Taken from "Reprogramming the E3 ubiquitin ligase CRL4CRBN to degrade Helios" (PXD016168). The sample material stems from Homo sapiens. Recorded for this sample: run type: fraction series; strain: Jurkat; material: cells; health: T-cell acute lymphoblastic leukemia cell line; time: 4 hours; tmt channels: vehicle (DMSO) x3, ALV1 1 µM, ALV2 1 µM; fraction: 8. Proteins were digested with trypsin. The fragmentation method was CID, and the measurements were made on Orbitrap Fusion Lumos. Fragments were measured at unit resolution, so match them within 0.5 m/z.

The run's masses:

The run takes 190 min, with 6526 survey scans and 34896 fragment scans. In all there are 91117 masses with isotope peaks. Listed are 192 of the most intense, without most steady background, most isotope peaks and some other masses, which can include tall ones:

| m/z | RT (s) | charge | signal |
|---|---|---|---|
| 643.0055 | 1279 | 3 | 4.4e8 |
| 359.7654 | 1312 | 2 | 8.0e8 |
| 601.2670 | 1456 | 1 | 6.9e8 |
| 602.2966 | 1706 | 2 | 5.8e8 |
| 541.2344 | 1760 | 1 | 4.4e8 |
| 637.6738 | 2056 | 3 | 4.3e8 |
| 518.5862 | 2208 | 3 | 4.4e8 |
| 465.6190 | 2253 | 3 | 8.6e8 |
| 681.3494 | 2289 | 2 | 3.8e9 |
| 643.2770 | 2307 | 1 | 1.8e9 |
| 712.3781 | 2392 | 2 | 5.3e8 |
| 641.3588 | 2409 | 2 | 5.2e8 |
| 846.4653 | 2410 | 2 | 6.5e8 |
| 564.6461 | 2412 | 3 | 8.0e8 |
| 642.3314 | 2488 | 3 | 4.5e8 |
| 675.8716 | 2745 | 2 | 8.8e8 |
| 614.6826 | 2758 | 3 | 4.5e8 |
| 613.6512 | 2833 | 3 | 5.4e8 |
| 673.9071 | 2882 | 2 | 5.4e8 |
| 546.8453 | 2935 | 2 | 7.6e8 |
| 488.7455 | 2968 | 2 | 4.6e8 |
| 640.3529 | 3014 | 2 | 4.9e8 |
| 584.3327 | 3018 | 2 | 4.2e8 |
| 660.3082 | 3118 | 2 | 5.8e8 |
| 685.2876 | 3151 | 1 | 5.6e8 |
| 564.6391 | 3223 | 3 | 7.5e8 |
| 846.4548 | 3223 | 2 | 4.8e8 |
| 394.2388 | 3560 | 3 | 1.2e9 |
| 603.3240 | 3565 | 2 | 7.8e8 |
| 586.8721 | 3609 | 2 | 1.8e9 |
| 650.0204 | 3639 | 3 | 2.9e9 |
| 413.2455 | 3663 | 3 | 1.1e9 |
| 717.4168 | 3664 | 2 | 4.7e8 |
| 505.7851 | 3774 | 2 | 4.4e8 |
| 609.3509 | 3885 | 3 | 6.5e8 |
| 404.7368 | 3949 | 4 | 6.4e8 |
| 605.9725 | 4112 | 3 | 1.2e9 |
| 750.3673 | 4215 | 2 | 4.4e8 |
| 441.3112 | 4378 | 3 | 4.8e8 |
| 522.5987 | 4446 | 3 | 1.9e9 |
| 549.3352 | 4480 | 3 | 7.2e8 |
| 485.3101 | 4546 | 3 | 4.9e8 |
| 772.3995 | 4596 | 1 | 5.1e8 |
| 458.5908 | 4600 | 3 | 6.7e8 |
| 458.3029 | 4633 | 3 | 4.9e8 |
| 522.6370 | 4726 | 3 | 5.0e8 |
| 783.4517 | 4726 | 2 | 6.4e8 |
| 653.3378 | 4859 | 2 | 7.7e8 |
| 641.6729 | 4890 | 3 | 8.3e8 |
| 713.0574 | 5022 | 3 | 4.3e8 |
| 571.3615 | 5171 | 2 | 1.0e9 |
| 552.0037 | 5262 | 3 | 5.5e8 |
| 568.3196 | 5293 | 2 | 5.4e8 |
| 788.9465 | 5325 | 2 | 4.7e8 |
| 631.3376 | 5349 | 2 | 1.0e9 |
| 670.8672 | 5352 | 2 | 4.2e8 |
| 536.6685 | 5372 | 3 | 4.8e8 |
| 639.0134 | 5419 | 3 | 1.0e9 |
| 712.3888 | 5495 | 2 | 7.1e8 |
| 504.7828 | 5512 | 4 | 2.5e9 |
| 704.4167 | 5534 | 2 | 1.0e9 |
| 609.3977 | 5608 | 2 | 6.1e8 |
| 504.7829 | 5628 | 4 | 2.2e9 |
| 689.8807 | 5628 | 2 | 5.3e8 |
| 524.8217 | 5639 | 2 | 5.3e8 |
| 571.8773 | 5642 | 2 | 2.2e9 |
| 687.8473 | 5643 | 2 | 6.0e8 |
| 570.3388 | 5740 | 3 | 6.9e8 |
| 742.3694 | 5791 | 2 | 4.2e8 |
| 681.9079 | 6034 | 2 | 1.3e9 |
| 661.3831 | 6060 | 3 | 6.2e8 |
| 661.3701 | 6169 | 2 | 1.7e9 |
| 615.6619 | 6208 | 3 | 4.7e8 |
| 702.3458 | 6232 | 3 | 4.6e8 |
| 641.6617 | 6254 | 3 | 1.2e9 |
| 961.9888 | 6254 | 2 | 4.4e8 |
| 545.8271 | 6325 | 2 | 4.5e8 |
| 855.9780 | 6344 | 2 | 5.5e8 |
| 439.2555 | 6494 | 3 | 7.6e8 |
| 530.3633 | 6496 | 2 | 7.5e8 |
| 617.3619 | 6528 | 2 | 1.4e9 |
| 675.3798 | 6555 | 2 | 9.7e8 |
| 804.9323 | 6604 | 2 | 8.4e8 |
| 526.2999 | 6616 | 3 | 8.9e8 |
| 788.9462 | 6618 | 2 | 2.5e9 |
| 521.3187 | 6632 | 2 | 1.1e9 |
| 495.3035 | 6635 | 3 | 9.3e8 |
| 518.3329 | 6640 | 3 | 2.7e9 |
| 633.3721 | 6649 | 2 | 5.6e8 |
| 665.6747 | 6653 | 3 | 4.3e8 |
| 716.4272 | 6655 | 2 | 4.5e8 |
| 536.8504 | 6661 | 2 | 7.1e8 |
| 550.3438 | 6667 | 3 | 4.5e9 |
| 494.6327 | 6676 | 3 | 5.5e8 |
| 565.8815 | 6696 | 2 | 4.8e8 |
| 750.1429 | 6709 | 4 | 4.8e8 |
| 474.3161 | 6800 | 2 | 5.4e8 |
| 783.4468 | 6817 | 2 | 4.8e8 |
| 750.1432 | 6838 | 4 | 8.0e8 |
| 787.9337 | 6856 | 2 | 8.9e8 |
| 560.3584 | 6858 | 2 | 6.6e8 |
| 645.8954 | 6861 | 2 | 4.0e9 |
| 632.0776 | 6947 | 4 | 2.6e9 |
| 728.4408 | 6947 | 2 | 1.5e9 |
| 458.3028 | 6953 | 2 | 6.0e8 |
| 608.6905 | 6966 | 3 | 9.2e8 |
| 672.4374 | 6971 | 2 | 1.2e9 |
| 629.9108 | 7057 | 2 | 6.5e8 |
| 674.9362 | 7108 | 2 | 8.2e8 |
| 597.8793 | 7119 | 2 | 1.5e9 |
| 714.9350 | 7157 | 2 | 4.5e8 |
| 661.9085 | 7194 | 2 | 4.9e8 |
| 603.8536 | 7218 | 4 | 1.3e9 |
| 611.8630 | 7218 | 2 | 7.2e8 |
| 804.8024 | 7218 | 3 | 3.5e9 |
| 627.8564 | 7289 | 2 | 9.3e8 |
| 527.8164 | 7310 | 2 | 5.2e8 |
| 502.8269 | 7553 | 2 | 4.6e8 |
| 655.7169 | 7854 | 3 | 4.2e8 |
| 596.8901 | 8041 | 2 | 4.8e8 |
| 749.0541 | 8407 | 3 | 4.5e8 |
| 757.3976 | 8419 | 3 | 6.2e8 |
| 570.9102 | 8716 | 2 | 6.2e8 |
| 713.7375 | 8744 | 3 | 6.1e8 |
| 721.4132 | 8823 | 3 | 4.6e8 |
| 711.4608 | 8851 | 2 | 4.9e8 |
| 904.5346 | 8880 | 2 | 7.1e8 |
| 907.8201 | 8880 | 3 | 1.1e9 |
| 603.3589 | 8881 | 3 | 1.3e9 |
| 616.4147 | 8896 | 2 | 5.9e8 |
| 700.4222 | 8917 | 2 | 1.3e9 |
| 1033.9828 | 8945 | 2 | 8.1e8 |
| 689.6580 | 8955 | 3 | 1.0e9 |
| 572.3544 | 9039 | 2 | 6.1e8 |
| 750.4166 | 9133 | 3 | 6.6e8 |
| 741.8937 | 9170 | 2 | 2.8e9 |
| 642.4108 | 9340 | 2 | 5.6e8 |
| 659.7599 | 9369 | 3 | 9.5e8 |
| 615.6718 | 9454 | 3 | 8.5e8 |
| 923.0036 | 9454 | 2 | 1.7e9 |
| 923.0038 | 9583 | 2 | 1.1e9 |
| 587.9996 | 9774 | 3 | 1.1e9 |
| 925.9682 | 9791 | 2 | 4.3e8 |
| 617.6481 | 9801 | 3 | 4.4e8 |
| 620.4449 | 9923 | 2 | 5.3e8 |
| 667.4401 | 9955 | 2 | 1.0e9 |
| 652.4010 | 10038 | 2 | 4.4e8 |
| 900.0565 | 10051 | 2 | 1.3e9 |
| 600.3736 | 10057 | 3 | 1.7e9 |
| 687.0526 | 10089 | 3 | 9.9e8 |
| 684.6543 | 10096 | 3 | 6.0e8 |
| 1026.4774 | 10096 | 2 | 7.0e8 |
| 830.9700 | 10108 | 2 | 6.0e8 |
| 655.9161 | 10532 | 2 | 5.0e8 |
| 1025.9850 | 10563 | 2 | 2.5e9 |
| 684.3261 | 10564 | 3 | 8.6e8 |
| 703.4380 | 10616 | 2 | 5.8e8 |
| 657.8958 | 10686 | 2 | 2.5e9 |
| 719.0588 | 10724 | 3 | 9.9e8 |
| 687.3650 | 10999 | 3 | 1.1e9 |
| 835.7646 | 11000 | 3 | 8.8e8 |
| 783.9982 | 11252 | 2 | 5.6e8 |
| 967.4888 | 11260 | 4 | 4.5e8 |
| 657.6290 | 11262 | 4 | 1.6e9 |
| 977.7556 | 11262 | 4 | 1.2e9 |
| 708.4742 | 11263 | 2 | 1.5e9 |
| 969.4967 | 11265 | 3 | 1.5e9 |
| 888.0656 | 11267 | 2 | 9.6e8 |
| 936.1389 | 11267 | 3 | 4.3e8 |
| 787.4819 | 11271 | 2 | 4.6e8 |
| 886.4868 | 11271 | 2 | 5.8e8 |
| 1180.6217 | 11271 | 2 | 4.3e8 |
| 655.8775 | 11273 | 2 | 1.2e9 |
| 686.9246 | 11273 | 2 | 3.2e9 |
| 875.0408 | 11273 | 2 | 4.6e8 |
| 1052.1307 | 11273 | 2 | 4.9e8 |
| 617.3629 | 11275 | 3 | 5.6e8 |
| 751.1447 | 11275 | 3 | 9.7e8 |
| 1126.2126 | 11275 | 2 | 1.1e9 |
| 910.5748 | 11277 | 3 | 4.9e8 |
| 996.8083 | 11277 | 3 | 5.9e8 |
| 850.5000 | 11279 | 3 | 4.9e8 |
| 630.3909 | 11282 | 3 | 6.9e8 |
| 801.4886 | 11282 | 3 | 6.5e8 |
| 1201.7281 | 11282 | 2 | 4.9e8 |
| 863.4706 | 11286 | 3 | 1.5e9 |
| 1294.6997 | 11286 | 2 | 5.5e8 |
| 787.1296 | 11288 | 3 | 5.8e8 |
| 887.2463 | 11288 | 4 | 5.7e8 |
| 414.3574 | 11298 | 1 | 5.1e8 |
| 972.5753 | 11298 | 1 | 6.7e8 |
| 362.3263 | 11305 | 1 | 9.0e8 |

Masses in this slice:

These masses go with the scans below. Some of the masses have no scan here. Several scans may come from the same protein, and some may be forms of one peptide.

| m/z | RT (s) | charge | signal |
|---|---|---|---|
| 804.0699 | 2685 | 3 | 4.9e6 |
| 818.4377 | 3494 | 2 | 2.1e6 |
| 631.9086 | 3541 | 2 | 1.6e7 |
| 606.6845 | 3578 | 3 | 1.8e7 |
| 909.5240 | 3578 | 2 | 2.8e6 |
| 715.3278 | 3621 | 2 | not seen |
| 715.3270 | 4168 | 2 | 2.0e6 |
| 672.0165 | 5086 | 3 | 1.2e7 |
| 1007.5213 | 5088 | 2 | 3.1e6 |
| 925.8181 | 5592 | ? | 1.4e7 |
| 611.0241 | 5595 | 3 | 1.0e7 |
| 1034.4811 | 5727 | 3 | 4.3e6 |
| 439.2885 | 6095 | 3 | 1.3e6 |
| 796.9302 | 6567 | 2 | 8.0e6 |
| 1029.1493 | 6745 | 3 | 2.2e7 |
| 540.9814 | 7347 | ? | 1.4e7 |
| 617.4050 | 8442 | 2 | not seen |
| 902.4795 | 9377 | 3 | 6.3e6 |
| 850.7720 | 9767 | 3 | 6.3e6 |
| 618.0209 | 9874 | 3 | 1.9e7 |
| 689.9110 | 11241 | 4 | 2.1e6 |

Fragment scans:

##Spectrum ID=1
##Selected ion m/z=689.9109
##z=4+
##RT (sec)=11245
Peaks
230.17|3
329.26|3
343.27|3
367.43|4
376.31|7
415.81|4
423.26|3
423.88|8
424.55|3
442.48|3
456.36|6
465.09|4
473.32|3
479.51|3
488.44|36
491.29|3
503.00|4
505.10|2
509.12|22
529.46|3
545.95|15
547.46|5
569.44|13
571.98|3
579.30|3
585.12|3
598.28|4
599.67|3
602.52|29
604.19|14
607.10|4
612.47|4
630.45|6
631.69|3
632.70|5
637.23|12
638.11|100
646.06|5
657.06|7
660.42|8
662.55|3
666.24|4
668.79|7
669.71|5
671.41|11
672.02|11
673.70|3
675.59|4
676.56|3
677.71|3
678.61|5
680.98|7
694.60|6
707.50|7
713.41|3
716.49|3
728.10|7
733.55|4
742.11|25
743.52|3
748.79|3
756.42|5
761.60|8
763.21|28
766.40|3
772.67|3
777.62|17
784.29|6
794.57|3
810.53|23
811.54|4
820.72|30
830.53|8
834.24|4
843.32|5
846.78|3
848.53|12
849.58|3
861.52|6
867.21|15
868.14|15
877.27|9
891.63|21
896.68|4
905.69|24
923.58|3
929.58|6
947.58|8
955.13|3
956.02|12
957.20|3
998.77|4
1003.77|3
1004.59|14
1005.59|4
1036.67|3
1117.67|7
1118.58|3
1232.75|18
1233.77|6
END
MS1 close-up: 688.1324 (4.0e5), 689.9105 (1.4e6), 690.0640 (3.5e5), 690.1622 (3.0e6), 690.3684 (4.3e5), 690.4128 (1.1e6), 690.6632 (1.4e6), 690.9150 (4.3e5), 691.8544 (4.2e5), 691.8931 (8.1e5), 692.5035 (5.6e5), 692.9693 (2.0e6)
Putative peptide: (+229.16)-VISTMSVGIDHLALDEIK(+229.16)K(+229.16)
Estimated confidence: 99%
Close rivals: nothing close
Ions assigned: {"638.11": "y7++", "488.44": "y4++", "820.72": "y10++", "602.52": "y6++ or a4", "763.21": "y9++", "742.11": "b12++", "905.69": "y12++", "810.53": "y18+++", "509.12": "y9+++", "891.63": "b15++", "1232.75": "b10", "777.62": "b13++", "545.95": "y5++", "604.19": "y12+++", "1004.59": "b8", "848.53": "b6", "637.23": "y13+++", "956.02": "b16++", "877.27": "y11++", "761.60": "b5", "947.58": "b7", "830.53": "b6-H2O", "1117.67": "b9", "376.31": "y1", "630.45": "b4", "1233.77": "b10 isotope", "612.47": "b4-H2O", "1005.59": "b8 isotope", "849.58": "b6 isotope", "846.78": "y3", "442.48": "b2", "1118.58": "b9 isotope", "529.46": "b3", "329.26": "b1"}

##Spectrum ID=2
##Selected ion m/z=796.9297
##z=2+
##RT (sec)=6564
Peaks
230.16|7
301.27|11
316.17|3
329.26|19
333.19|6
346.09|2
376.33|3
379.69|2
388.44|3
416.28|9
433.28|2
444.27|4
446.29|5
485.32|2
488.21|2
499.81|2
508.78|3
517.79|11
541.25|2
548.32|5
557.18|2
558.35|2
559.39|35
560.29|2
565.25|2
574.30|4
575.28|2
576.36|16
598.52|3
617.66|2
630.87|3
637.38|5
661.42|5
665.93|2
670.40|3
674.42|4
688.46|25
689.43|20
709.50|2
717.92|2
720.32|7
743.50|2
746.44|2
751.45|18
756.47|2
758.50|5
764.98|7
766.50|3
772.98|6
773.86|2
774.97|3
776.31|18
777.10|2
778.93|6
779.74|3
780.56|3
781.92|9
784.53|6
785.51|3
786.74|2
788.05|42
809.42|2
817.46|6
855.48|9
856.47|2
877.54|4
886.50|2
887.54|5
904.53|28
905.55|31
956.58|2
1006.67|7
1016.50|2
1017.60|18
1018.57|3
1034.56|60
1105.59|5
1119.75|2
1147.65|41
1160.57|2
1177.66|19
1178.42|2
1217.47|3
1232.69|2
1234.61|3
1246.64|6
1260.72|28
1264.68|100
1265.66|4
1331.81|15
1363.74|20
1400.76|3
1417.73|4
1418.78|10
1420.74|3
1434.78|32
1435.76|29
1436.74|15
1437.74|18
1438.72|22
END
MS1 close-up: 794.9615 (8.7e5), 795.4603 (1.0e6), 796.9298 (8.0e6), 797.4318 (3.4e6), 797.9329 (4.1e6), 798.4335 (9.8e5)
Putative peptide: (+229.16)-VSC(+57.02)LSEELIASR
Estimated confidence: 99%
Close rivals: nothing close
Ions assigned: {"1264.68": "y11", "1034.56": "b7", "788.05": "parent-H2O++", "1147.65": "b8", "559.39": "y5", "905.55": "b6", "904.53": "y8", "1260.72": "b9", "688.46": "y6", "689.43": "b4", "329.26": "b1", "1177.66": "y10", "776.31": "b5", "1017.60": "y9", "576.36": "b3", "1331.81": "b10", "301.27": "a1", "1418.78": "b11", "416.28": "b2", "333.19": "y3", "817.46": "y7", "1246.64": "y11-H2O", "548.32": "a3", "758.50": "b5-H2O", "661.42": "a4", "446.29": "y4", "877.54": "a6", "1265.66": "y11 isotope", "1018.57": "y9 isotope", "316.17": "y3-NH3", "1400.76": "b11-H2O", "388.44": "a2", "670.40": "y6-H2O", "1016.50": "b7-H2O", "558.35": "b3-H2O", "886.50": "y8-H2O", "560.29": "y5 isotope"}

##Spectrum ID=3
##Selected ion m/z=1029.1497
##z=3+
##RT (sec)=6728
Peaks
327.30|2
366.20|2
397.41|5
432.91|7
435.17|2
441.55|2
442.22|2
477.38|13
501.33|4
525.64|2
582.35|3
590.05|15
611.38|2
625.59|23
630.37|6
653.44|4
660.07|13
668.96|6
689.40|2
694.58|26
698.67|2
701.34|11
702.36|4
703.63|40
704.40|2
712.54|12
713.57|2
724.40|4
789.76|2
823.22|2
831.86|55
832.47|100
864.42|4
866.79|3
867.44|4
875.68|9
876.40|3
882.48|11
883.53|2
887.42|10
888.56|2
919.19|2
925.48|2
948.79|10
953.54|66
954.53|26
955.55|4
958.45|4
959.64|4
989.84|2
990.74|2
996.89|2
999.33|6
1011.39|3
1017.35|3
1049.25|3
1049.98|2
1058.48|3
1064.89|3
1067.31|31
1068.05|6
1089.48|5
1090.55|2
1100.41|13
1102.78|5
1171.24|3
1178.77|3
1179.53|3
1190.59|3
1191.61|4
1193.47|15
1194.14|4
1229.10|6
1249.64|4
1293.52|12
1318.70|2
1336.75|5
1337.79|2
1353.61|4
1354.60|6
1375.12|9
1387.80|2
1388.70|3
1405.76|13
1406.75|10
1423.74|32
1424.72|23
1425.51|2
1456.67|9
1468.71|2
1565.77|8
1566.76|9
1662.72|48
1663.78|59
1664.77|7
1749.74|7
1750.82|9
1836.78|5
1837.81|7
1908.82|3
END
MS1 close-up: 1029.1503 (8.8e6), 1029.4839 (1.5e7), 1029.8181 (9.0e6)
Putative peptide: (+229.16)-QSHAASAAPQASSPPDYTMAWAEYYR
Estimated confidence: 99%
Close rivals: nothing close
Ions assigned: {"953.54": "b8", "1663.78": "y13 isotope", "831.86": "y13++", "1662.72": "y13", "703.63": "b13-H2O++", "1423.74": "b13", "1067.31": "y18++", "1424.72": "b13 isotope", "625.59": "b11++", "1193.47": "b21++", "590.05": "b10++", "1405.76": "b13-H2O", "1100.41": "b20++", "477.38": "b8++", "660.07": "b12-H2O++", "712.54": "b13++", "1293.52": "b23++", "701.34": "y5", "882.48": "b7", "887.42": "y6", "1406.75": "b13-H2O isotope", "948.79": "b17++", "1750.82": "y14 isotope", "875.68": "y14++", "1375.12": "b24++", "1565.77": "y12", "1749.74": "y14", "1837.81": "y15 isotope", "668.96": "b12++", "630.37": "y4", "1336.75": "b12", "1836.78": "y15", "1089.48": "y8", "501.33": "y3", "958.45": "y7", "864.42": "b7-H2O", "724.40": "b5", "653.44": "b4", "1353.61": "y10", "1249.64": "b11", "702.36": "y5 isotope", "1190.59": "y9", "582.35": "b3", "1178.77": "b10", "883.53": "b7 isotope", "888.56": "y6 isotope", "1090.55": "y8 isotope", "327.30": "b4++", "1468.71": "y11", "1337.79": "b12 isotope"}

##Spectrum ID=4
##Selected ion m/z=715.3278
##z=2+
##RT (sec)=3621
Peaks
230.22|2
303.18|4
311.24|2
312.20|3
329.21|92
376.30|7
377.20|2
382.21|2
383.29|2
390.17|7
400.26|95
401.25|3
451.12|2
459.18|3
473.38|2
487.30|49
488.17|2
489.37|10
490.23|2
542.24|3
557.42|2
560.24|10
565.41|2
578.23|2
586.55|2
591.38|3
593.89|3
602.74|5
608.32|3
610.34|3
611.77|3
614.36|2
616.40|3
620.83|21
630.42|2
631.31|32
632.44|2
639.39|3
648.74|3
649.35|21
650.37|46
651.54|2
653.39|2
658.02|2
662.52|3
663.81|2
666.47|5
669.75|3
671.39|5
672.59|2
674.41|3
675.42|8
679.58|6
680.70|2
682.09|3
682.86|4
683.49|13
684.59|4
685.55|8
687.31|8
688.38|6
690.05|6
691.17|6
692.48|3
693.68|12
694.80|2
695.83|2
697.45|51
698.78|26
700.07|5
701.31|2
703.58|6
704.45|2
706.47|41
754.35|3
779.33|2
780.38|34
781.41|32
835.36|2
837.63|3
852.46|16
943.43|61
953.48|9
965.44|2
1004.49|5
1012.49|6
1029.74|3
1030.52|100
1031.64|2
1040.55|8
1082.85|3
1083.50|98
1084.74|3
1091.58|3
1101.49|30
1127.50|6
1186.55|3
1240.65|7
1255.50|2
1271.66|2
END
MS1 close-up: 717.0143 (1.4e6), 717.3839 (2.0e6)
Putative peptide: (+42.01)-M(+15.99)LSSTAMYSAPGR
Estimated confidence: 99%
Close rivals: nothing close
Ions assigned: {"1030.52": "b9", "1083.50": "b10-H2O", "400.26": "y4", "329.21": "y3", "943.43": "b8", "487.30": "y5", "650.37": "y6", "706.47": "parent-H2O++", "780.38": "b7", "781.41": "y7", "631.31": "b6-H2O", "1101.49": "b10", "620.83": "y12++", "649.35": "b6", "852.46": "y8", "560.24": "b5-H2O", "953.48": "y9", "1040.55": "y10", "390.17": "b3", "1240.65": "y12", "1127.50": "y11", "1012.49": "b9-H2O", "303.18": "b2", "459.18": "b4-H2O", "312.20": "y3-NH3", "401.25": "y4 isotope", "651.54": "y6 isotope", "311.24": "y3-H2O", "1031.64": "b9 isotope", "1255.50": "b12", "488.17": "y5 isotope"}

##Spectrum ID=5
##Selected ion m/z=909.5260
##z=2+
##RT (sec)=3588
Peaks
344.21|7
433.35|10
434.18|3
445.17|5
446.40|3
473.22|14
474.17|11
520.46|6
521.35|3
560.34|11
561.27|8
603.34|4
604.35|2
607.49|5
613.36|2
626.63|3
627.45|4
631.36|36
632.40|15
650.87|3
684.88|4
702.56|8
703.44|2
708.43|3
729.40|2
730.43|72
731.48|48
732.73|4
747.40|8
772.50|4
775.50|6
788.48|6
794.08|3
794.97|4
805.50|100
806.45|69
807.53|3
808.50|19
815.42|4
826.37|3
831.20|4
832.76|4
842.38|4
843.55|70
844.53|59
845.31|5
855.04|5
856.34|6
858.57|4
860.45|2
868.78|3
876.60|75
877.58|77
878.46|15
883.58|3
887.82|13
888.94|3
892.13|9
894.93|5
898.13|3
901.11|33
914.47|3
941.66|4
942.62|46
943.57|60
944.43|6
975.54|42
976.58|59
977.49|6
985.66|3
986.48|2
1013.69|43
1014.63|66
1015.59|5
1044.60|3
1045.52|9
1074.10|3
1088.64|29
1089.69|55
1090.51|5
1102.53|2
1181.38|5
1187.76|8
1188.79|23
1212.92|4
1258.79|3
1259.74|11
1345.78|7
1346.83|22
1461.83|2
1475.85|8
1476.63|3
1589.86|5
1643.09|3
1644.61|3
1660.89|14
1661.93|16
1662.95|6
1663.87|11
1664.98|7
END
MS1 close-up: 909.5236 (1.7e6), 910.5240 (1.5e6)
Putative peptide: (+229.16)-NESAVIVAPTSSGK(+229.16)
Estimated confidence: 99%
Close rivals: nothing close
Ions assigned: {"805.50": "y6", "876.60": "y7", "730.43": "b5", "843.55": "b6", "942.62": "b7", "1013.69": "b8", "975.54": "y8", "631.36": "b4", "1088.64": "y9", "632.40": "b4 isotope", "473.22": "b2", "560.34": "b3", "433.35": "y2", "1187.76": "y10", "1345.78": "y12", "344.21": "b1", "520.46": "y3", "788.48": "y6-NH3", "607.49": "y4", "603.34": "a4", "815.42": "a6", "858.57": "y7-H2O", "1258.79": "y11", "985.66": "a8", "708.43": "y5", "434.18": "y2 isotope", "613.36": "b4-H2O"}

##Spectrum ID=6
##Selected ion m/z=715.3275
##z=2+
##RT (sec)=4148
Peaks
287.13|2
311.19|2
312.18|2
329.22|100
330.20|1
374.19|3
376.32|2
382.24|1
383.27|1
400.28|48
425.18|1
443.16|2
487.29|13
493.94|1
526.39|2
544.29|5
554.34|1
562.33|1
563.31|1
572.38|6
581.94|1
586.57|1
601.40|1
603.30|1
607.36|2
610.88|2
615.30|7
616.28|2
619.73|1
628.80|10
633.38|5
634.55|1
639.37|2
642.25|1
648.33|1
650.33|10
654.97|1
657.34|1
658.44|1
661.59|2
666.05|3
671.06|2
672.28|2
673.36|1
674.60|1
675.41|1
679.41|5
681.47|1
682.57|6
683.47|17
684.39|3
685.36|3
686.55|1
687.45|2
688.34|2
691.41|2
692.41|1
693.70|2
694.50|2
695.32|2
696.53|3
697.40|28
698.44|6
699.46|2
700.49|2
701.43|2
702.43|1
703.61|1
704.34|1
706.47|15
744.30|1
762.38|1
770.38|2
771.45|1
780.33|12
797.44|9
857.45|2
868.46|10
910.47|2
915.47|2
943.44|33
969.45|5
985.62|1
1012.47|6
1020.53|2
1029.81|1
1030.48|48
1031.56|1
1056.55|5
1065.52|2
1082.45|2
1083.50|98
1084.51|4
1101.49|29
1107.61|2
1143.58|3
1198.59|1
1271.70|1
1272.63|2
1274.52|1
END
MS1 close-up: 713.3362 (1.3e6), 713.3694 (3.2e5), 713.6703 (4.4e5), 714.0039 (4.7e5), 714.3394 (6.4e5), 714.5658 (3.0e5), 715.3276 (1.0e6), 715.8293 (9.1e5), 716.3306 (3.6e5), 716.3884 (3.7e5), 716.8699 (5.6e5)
The same precursor as scan 4, but 9 min later. A modification may sit on another residue here, which would move the fragments between the two sites. Recurring here: that scan's b7, b8, b9, b10, y3, y4, y5 and y6.
Putative peptide: (+42.01)-MLSSTAM(+15.99)YSAPGR
Estimated confidence: 99%
Close rivals: nothing close
Ions assigned: {"329.22": "y3", "1083.50": "b10-H2O", "400.28": "y4", "1030.48": "b9", "943.44": "b8", "1101.49": "b10", "706.47": "parent-H2O++", "487.29": "y5", "780.33": "b7", "650.33": "y6", "628.80": "y12++", "868.46": "y8", "797.44": "y7", "615.30": "b6-H2O", "1012.47": "b9-H2O", "572.38": "y11++", "969.45": "y9", "544.29": "b5-H2O", "1056.55": "y10", "374.19": "b3", "1143.58": "y11", "312.18": "y3-NH3", "287.13": "b2", "443.16": "b4-H2O", "616.28": "b6-H2O isotope", "1031.56": "b9 isotope"}

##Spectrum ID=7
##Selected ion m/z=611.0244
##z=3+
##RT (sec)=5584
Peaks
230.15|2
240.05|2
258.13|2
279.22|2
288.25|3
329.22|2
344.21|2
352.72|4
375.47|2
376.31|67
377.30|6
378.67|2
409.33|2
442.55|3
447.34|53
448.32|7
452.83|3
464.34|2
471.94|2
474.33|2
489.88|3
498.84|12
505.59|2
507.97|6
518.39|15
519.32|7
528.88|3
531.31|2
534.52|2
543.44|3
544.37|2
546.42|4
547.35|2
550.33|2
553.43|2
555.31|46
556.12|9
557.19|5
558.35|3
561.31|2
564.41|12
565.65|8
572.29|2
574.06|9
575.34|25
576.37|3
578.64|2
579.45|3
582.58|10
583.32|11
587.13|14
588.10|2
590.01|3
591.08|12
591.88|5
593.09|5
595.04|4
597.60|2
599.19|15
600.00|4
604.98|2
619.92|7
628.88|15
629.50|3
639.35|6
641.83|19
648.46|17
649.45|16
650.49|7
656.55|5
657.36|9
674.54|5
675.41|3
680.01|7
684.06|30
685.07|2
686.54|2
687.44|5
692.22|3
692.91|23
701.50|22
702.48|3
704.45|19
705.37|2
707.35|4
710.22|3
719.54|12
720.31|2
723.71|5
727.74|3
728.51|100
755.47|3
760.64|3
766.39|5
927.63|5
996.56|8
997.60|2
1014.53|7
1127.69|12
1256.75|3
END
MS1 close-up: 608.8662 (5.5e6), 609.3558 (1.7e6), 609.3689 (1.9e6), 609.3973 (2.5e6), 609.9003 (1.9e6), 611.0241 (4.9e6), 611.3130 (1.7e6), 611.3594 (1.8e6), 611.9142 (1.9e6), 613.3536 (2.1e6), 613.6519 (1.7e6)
Putative peptide: (+229.16)-VLTGTPESIEQAK(+229.16)
Estimated confidence: 99%
Close rivals: nothing close
Ions assigned: {"728.51": "b12++", "376.31": "y1", "447.34": "y2", "555.31": "b9-H2O++", "684.06": "b11-H2O++", "575.34": "y3", "692.91": "b11++", "701.50": "b5", "704.45": "y4", "628.88": "b10++", "564.41": "b9++", "498.84": "b8-H2O++", "1127.69": "b9", "719.54": "b12-H2O++", "996.56": "b8-H2O", "1014.53": "b8", "448.32": "y2 isotope", "377.30": "y1 isotope", "927.63": "b7", "288.25": "y3++", "702.48": "b5 isotope", "1256.75": "b10", "543.44": "b3", "452.83": "y6++", "576.37": "y3 isotope", "997.60": "b8-H2O isotope", "705.37": "y4 isotope"}

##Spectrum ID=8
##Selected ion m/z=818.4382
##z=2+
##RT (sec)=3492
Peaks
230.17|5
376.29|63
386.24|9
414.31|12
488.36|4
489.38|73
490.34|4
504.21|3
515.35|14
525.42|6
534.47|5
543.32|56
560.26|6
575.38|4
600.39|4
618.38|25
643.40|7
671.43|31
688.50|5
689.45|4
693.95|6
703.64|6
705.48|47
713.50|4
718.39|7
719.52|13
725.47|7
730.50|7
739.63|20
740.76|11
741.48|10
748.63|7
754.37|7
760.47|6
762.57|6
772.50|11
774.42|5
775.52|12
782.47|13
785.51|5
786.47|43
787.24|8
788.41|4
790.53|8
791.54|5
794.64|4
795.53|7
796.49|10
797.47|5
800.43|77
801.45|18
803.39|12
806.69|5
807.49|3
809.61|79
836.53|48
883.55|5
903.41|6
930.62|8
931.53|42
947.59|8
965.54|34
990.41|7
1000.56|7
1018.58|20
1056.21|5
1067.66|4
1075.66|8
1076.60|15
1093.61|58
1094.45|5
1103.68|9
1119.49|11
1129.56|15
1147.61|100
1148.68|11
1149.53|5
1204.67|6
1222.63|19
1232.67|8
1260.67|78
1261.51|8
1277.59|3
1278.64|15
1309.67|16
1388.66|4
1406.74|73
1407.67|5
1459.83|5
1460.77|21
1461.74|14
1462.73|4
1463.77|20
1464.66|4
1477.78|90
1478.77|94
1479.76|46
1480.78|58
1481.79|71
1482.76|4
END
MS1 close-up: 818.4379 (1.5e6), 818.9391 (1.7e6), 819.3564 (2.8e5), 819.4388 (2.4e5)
Putative peptide: (+229.16)-PSEQEMSEIK(+229.16)
Estimated confidence: 99%
Close rivals: nothing close
Ions assigned: {"1147.61": "b8", "809.61": "parent-H2O++", "1260.67": "b9", "800.43": "b5", "489.38": "y2", "376.29": "y1", "1093.61": "y7", "543.32": "b3", "836.53": "y5", "705.48": "y4", "931.53": "b6", "965.54": "y6", "671.43": "b4", "618.38": "y3", "1018.58": "b7", "1222.63": "y8", "801.45": "b5 isotope", "1309.67": "y9", "1076.60": "y7-NH3", "1129.56": "b8-H2O", "515.35": "a3", "782.47": "b5-H2O", "414.31": "b2", "1148.68": "b8 isotope", "386.24": "a2", "1232.67": "a9", "1261.51": "b9 isotope", "1075.66": "y7-H2O", "947.59": "y6-H2O", "643.40": "a4", "1000.56": "b7-H2O", "1204.67": "y8-H2O", "525.42": "b3-H2O", "688.50": "y4-NH3", "1094.45": "y7 isotope", "600.39": "y3-H2O", "490.34": "y2 isotope"}

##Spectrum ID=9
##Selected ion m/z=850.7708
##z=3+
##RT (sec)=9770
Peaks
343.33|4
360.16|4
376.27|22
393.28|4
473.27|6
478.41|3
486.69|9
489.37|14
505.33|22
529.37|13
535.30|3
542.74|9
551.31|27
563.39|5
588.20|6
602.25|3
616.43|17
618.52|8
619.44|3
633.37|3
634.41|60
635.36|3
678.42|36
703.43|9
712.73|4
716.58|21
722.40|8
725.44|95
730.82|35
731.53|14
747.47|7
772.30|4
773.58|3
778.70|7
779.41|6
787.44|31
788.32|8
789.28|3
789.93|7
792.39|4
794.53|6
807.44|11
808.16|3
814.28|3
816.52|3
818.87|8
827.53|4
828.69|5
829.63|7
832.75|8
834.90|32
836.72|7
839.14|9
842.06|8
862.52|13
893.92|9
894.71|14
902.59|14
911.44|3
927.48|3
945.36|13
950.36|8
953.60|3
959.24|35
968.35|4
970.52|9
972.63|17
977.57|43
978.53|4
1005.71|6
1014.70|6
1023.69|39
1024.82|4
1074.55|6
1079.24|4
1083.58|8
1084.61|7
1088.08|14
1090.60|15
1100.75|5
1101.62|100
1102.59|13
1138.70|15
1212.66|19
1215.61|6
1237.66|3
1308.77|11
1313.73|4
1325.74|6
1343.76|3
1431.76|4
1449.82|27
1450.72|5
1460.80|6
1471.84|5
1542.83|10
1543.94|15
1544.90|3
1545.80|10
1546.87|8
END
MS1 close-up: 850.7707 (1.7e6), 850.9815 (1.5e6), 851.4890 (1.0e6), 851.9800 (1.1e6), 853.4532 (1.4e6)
Putative peptide: (+229.16)-LSVSNNQEPDFIDDIEEK(+229.16)
Estimated confidence: 99%
Close rivals: nothing close
Ions assigned: {"1101.62": "b8", "725.44": "y10++", "634.41": "y3", "977.57": "y6", "1023.69": "b16++", "730.82": "b11++", "959.24": "b15++", "787.44": "b12++", "1449.82": "y10", "551.31": "b8++", "376.27": "y1", "505.33": "y2", "716.58": "y10-H2O++", "972.63": "b7", "616.43": "b4", "1090.60": "y7", "1088.08": "b17++", "902.59": "b14++", "489.37": "y6++", "1102.59": "b8 isotope", "529.37": "b3", "862.52": "y5", "893.92": "b14-H2O++ or b14-NH3++", "1083.58": "b8-H2O", "789.93": "y11++", "747.47": "y4", "1460.80": "b11", "1450.72": "y10 isotope", "978.53": "y6 isotope", "343.33": "b1", "827.53": "b6-NH3", "1313.73": "b10", "1431.76": "y10-H2O", "635.36": "y3 isotope", "816.52": "a6", "1237.66": "y8"}

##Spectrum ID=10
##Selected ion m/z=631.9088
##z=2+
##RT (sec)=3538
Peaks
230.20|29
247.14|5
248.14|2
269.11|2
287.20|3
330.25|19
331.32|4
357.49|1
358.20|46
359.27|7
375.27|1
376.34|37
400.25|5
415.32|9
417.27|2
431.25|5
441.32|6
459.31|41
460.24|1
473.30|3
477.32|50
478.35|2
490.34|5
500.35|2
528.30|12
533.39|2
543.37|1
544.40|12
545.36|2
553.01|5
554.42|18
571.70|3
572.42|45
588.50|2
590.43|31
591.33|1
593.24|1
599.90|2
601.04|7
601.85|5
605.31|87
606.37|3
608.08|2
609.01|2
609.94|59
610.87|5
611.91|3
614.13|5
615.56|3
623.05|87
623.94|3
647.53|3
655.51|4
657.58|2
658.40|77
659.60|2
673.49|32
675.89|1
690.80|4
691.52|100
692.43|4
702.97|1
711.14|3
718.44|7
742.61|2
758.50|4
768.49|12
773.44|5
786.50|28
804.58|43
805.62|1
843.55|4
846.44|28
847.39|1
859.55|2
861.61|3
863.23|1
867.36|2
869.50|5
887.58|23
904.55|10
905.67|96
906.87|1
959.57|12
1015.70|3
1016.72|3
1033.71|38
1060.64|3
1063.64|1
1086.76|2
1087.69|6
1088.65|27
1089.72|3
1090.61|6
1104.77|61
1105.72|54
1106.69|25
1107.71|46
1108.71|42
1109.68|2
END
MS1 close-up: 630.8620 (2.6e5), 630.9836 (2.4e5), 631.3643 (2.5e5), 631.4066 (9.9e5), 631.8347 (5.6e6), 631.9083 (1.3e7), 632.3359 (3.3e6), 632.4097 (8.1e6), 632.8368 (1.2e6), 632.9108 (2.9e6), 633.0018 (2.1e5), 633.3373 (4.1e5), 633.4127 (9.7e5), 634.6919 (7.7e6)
Putative peptide: (+229.16)-QTITLTK(+229.16)
Estimated confidence: 99%
Close rivals: nothing close
Ions assigned: {"691.52": "y4", "905.67": "y6", "623.05": "parent-H2O++", "477.32": "y2", "358.20": "b1", "572.42": "b3", "804.58": "y5", "459.31": "b2", "376.34": "y1", "673.49": "b4", "590.43": "y3", "786.50": "b5", "887.58": "b6", "330.25": "a1", "554.42": "b3-H2O", "768.49": "b5-H2O", "544.40": "a3", "441.32": "b2-H2O", "869.50": "b6-H2O", "431.25": "a2", "692.43": "y4 isotope", "758.50": "a5", "655.51": "b4-H2O", "478.35": "y2 isotope", "805.62": "y5 isotope", "591.33": "y3 isotope"}

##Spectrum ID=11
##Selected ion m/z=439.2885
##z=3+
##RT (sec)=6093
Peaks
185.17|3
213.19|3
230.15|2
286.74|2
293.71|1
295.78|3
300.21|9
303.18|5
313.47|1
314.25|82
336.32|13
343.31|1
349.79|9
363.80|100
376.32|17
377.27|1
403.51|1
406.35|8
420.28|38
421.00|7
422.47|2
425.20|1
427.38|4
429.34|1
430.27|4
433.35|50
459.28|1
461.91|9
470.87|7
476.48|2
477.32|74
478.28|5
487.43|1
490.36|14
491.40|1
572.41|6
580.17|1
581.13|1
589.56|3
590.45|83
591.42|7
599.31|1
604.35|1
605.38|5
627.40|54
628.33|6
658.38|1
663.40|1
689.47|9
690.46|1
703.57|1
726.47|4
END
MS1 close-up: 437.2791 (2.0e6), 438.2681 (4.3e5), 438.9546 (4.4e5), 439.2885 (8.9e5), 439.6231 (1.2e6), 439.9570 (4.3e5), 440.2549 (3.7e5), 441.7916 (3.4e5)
Putative peptide: (+229.16)-IFHVLTK(+229.16)
Estimated confidence: 99%
Close rivals: nothing close
Ions assigned: {"363.80": "b4++", "590.45": "y3", "314.25": "b3++", "477.32": "y2", "627.40": "b3", "433.35": "parent-H2O+++", "420.28": "b5++", "376.32": "y1", "490.36": "b2", "336.32": "y4-H2O++", "461.91": "b6-H2O++", "689.47": "y4", "591.42": "y3 isotope", "470.87": "b6++", "628.33": "b3 isotope", "572.41": "y3-H2O", "726.47": "b4", "295.78": "y3++", "377.27": "y1 isotope", "690.46": "y4 isotope", "491.40": "b2 isotope"}

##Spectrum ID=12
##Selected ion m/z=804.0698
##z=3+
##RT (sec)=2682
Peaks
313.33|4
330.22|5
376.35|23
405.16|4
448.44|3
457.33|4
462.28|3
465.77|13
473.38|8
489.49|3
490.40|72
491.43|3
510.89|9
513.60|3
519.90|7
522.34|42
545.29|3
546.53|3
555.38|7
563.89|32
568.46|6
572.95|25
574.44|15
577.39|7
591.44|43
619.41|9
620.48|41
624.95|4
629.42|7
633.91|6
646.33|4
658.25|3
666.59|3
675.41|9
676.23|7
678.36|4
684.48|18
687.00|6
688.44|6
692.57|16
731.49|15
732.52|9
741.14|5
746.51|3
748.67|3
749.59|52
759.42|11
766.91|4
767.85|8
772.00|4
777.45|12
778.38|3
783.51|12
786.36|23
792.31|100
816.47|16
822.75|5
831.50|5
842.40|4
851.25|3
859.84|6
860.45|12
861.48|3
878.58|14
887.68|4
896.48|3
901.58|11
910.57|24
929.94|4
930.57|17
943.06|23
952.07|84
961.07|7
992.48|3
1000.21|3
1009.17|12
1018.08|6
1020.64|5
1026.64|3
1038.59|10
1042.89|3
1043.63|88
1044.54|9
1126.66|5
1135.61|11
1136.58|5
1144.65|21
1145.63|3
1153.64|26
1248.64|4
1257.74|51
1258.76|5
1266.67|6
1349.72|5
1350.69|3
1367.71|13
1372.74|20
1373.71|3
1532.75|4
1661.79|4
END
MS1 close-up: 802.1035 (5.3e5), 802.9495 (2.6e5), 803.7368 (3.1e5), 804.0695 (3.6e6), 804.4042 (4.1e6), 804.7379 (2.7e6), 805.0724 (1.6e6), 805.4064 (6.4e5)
Putative peptide: (+229.16)-DTQNQNITLDC(+57.02)EGTTNK(+229.16)
Estimated confidence: 99%
Close rivals: nothing close
Ions assigned: {"1043.63": "b7", "952.07": "b15-H2O++", "490.40": "y2", "749.59": "y5", "1257.74": "b9", "591.44": "y3", "522.34": "b7++", "620.48": "b9-H2O++", "563.89": "b8-H2O++", "1153.64": "y8", "572.95": "b8++", "376.35": "y1", "1144.65": "b8", "1372.74": "b10", "684.48": "y10++", "930.57": "b6", "692.57": "y4", "816.47": "b5", "574.44": "b3 or y3-NH3", "731.49": "y5-H2O", "878.58": "y6", "465.77": "b6++", "1367.71": "y10", "1009.17": "b16-H2O++", "901.58": "b14-H2O++", "1135.61": "y8-H2O", "1038.59": "y7", "675.41": "y10-H2O++ or y4-NH3", "1044.54": "b7 isotope", "473.38": "y2-NH3", "961.07": "b15++", "577.39": "y8++", "629.42": "b9++", "519.90": "y7++", "1018.08": "b16++", "1266.67": "y9", "633.91": "y9++", "687.00": "b10++", "688.44": "b4", "741.14": "y11++", "1126.66": "b8-H2O", "1349.72": "y10-H2O", "831.50": "b12++", "1258.76": "b9 isotope", "1020.64": "y7-H2O", "766.91": "b11++", "1661.79": "b12", "1532.75": "b11", "491.43": "y2 isotope", "1373.71": "b10 isotope", "1145.63": "b8 isotope", "1026.64": "b7-NH3"}

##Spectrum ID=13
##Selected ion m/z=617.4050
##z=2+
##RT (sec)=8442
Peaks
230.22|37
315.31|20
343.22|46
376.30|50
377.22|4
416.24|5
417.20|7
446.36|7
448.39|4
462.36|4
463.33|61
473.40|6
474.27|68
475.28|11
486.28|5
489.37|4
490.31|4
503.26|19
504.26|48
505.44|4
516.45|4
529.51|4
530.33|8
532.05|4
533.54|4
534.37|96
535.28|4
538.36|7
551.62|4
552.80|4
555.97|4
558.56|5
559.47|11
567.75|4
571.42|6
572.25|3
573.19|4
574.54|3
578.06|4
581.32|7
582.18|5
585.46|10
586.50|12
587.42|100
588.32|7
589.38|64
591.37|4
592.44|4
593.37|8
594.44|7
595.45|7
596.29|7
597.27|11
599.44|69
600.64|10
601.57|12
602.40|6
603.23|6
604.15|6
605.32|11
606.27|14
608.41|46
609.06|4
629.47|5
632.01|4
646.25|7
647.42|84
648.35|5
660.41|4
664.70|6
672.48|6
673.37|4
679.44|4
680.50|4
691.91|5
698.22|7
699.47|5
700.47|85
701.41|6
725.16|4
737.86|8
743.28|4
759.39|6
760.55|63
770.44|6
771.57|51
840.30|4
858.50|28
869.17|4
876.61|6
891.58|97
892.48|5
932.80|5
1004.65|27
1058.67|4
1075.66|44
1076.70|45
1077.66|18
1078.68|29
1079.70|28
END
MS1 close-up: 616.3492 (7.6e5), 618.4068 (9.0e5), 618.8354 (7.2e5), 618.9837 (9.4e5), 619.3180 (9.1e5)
Putative peptide: (+229.16)-LMLLASK(+229.16)
Estimated confidence: 99%
Close rivals: nothing close
Ions assigned: {"587.42": "b3", "891.58": "y6", "534.37": "y3", "700.47": "b4", "647.42": "y4", "474.27": "b2", "760.55": "y5", "463.33": "y2", "771.57": "b5", "376.30": "y1", "608.41": "parent-H2O++", "343.22": "b1", "858.50": "b6", "315.31": "a1", "559.47": "a3", "475.28": "b2 isotope", "588.32": "b3 isotope", "701.41": "b4 isotope", "629.47": "y4-H2O", "892.48": "y6 isotope", "648.35": "y4 isotope", "377.22": "y1 isotope", "535.28": "y3 isotope"}

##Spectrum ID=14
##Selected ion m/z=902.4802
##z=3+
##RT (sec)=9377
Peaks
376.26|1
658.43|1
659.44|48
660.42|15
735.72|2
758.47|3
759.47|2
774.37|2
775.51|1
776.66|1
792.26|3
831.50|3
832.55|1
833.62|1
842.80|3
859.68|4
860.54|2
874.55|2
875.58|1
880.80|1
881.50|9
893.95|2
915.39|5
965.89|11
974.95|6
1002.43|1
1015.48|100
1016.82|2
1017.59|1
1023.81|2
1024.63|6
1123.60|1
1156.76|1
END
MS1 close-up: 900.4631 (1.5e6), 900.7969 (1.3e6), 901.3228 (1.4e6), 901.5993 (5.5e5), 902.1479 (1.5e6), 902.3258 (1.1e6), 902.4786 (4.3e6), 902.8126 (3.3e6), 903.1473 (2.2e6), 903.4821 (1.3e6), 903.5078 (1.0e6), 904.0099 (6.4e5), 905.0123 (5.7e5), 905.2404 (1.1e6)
Putative peptide: (+229.16)-GDWSVGAPGGVQEITYTVPADK(+229.16)
Estimated confidence: 90%
Close rivals: nothing close
Ions assigned: {"659.44": "y4", "660.42": "y4 isotope", "859.68": "y6", "758.47": "y5", "842.80": "b15++", "792.26": "b14++", "831.50": "b6", "860.54": "y6 isotope", "735.72": "b13++", "774.37": "b5", "759.47": "y5 isotope", "832.55": "b6 isotope", "775.51": "b5 isotope"}

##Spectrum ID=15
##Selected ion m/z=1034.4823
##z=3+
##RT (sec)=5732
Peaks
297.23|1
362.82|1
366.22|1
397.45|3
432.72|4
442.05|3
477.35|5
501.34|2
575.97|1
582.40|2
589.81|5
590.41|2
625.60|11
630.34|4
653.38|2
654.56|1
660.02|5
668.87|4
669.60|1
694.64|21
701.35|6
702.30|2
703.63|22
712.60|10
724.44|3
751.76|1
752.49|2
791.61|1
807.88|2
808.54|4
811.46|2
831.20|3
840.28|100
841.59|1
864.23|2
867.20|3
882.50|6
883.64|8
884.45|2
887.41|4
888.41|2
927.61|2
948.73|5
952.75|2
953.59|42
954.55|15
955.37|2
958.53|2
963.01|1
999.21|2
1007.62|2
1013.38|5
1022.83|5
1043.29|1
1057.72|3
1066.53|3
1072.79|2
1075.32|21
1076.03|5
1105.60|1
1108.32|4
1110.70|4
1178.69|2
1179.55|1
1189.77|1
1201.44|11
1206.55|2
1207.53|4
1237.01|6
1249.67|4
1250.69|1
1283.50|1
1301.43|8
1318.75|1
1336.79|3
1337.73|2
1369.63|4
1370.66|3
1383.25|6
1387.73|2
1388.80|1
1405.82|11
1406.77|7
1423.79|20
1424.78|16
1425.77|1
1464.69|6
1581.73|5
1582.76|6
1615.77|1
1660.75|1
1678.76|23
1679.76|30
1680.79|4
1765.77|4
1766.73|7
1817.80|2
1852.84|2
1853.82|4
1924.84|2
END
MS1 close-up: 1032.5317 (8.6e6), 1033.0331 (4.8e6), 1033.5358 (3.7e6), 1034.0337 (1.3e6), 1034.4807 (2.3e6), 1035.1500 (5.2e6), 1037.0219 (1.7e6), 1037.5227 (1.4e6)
Against scan 3, this peptide measures about 16.00 Da heavier. Recurring here: scan 3's b12, b12++, b13, b13++, b17++, y4, y5 and y6. Shifted by that mass, divided by the ion's charge: scan 3's b20++ to 1108.32, b21++ to 1201.44, b23++ to 1301.43, y9 to 1206.55, y10 to 1369.63.
Putative peptide: (+229.16)-QSHAASAAPQASSPPDYTM(+15.99)AWAEYYR
Estimated confidence: 99%
Close rivals: nothing close
Ions assigned: {"840.28": "y13++", "953.59": "b8", "1678.76": "y13", "703.63": "b13-H2O++", "1075.32": "y18++", "1423.79": "b13", "1424.78": "b13 isotope", "954.55": "b8 isotope", "1201.44": "b21++", "625.60": "b11++", "1405.82": "b13-H2O", "712.60": "b13++", "1301.43": "b23++", "883.64": "y14++", "1406.77": "b13-H2O isotope", "701.35": "y5", "882.50": "b7", "589.81": "b10++", "477.35": "b8++", "948.73": "b17++", "1581.73": "y12", "1108.32": "b20++", "668.87": "b12++", "1110.70": "y19++", "887.41": "y6", "630.34": "y4", "1765.77": "y14", "1369.63": "y10", "1249.67": "b11", "867.20": "b16++", "724.44": "b5", "1336.79": "b12", "1370.66": "y10 isotope", "1852.84": "y15", "702.30": "y5 isotope", "653.38": "b4", "1206.55": "y9", "999.21": "b18++", "1072.79": "b19++", "582.40": "b3", "888.41": "y6 isotope", "811.46": "b6", "1337.73": "b12 isotope", "654.56": "b4 isotope", "1250.69": "b11 isotope"}

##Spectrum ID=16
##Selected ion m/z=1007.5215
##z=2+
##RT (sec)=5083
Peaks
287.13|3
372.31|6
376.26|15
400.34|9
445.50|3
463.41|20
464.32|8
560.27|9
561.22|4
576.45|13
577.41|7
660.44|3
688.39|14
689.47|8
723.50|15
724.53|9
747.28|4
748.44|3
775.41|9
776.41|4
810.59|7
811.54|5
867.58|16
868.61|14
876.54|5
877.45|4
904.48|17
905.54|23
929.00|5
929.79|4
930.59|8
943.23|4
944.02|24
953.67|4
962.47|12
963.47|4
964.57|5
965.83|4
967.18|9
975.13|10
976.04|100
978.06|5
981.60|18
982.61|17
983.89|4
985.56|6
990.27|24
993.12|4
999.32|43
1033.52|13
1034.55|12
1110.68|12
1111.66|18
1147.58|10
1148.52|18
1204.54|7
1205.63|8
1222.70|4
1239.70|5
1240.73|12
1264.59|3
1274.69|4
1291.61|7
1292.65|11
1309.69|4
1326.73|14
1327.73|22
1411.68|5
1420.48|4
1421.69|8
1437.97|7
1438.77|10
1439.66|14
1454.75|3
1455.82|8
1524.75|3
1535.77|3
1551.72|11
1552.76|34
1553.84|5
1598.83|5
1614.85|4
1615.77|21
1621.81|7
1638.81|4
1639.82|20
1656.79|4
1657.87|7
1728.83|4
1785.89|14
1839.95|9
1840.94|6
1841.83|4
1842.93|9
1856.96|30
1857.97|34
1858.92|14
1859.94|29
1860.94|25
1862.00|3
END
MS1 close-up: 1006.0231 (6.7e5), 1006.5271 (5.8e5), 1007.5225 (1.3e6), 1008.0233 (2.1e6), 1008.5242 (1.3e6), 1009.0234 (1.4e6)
Putative peptide: (+229.16)-GIC(+57.02)QSEENGSFLSK(+229.16)
Estimated confidence: 99%
Close rivals: nothing close
Ions assigned: {"463.41": "y2", "981.60": "y7", "904.48": "b6", "867.58": "y6", "376.26": "y1", "723.50": "y4", "1326.73": "y10", "688.39": "b4", "1033.52": "b7", "576.45": "y3", "1110.68": "y8", "1551.72": "b12", "1438.77": "b11", "1147.58": "b8", "560.27": "b3", "400.34": "b2", "724.53": "y4 isotope", "775.41": "b5", "1421.69": "b11-NH3", "464.32": "y2 isotope", "689.47": "b4 isotope", "1621.81": "b13-NH3", "810.59": "y5", "1291.61": "b10", "1204.54": "b9", "372.31": "a2", "1239.70": "y9", "964.57": "y7-NH3", "811.54": "y5 isotope", "876.54": "a6", "1638.81": "b13", "1274.69": "b10-NH3", "1309.69": "y10-NH3", "776.41": "b5 isotope", "1222.70": "y9-NH3", "1614.85": "y12", "561.22": "b3 isotope", "660.44": "a4", "1454.75": "y11", "287.13": "b1"}

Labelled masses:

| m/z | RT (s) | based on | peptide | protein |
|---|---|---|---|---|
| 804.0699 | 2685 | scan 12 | (+229.16)-DTQNQNITLDC(+57.02)EGTTNK(+229.16) | KMT2E |
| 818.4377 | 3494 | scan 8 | (+229.16)-PSEQEMSEIK(+229.16) | ARFGEF1 |
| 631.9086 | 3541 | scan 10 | (+229.16)-QTITLTK(+229.16) | SBNO1 |
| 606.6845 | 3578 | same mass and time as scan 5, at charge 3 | (+229.16)-NESAVIVAPTSSGK(+229.16) | DDX60 (or a close relative) |
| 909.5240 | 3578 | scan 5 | (+229.16)-NESAVIVAPTSSGK(+229.16) | DDX60 (or a close relative) |
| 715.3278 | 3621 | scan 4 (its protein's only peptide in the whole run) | (+42.01)-M(+15.99)LSSTAMYSAPGR | PSMB1 (rests on one peptide) |
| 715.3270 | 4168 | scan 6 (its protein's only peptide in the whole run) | (+42.01)-MLSSTAM(+15.99)YSAPGR | PSMB1 (rests on one peptide) |
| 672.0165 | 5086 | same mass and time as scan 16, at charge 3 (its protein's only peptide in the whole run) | (+229.16)-GIC(+57.02)QSEENGSFLSK(+229.16) | DENND10 (or a close relative) (rests on one peptide) |
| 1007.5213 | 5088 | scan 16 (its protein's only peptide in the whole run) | (+229.16)-GIC(+57.02)QSEENGSFLSK(+229.16) | DENND10 (or a close relative) (rests on one peptide) |
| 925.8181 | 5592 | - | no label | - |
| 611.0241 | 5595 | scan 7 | (+229.16)-VLTGTPESIEQAK(+229.16) | FUBP3 |
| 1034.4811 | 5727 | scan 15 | (+229.16)-QSHAASAAPQASSPPDYTM(+15.99)AWAEYYR | FUBP3 |
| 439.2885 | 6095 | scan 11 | (+229.16)-IFHVLTK(+229.16) | FAM120A |
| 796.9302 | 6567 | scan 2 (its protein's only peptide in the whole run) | (+229.16)-VSC(+57.02)LSEELIASR | SCYL3 (rests on one peptide) |
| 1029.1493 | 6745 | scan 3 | (+229.16)-QSHAASAAPQASSPPDYTMAWAEYYR | FUBP3 |
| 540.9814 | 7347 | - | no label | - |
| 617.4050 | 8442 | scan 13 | (+229.16)-LMLLASK(+229.16) | DDX60 (or a close relative) |
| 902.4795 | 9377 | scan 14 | (+229.16)-GDWSVGAPGGVQEITYTVPADK(+229.16) | FUBP3 |
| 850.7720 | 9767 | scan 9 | (+229.16)-LSVSNNQEPDFIDDIEEK(+229.16) | KMT2E |
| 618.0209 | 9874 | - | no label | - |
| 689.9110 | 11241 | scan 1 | (+229.16)-VISTMSVGIDHLALDEIK(+229.16)K(+229.16) | GRHPR |

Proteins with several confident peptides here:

- Scans 3, 7, 14 and 15: 3 peptides of Far upstream element-binding protein 3 (FUBP3, Q96I24). These scans cover residues 126-138, 344-365 and 527-552 of its 572 residues.
- Scans 5 and 13: 2 peptides of Probable ATP-dependent RNA helicase DDX60 (DDX60, Q8IY21). These scans cover residues 778-791 and 1372-1378 of its 1712 residues. Each could also come from a close relative.
- Scans 9 and 12: 2 peptides of Inactive histone-lysine N-methyltransferase 2E (KMT2E, Q8IZD2). These scans cover residues 503-519 and 535-552 of its 1858 residues.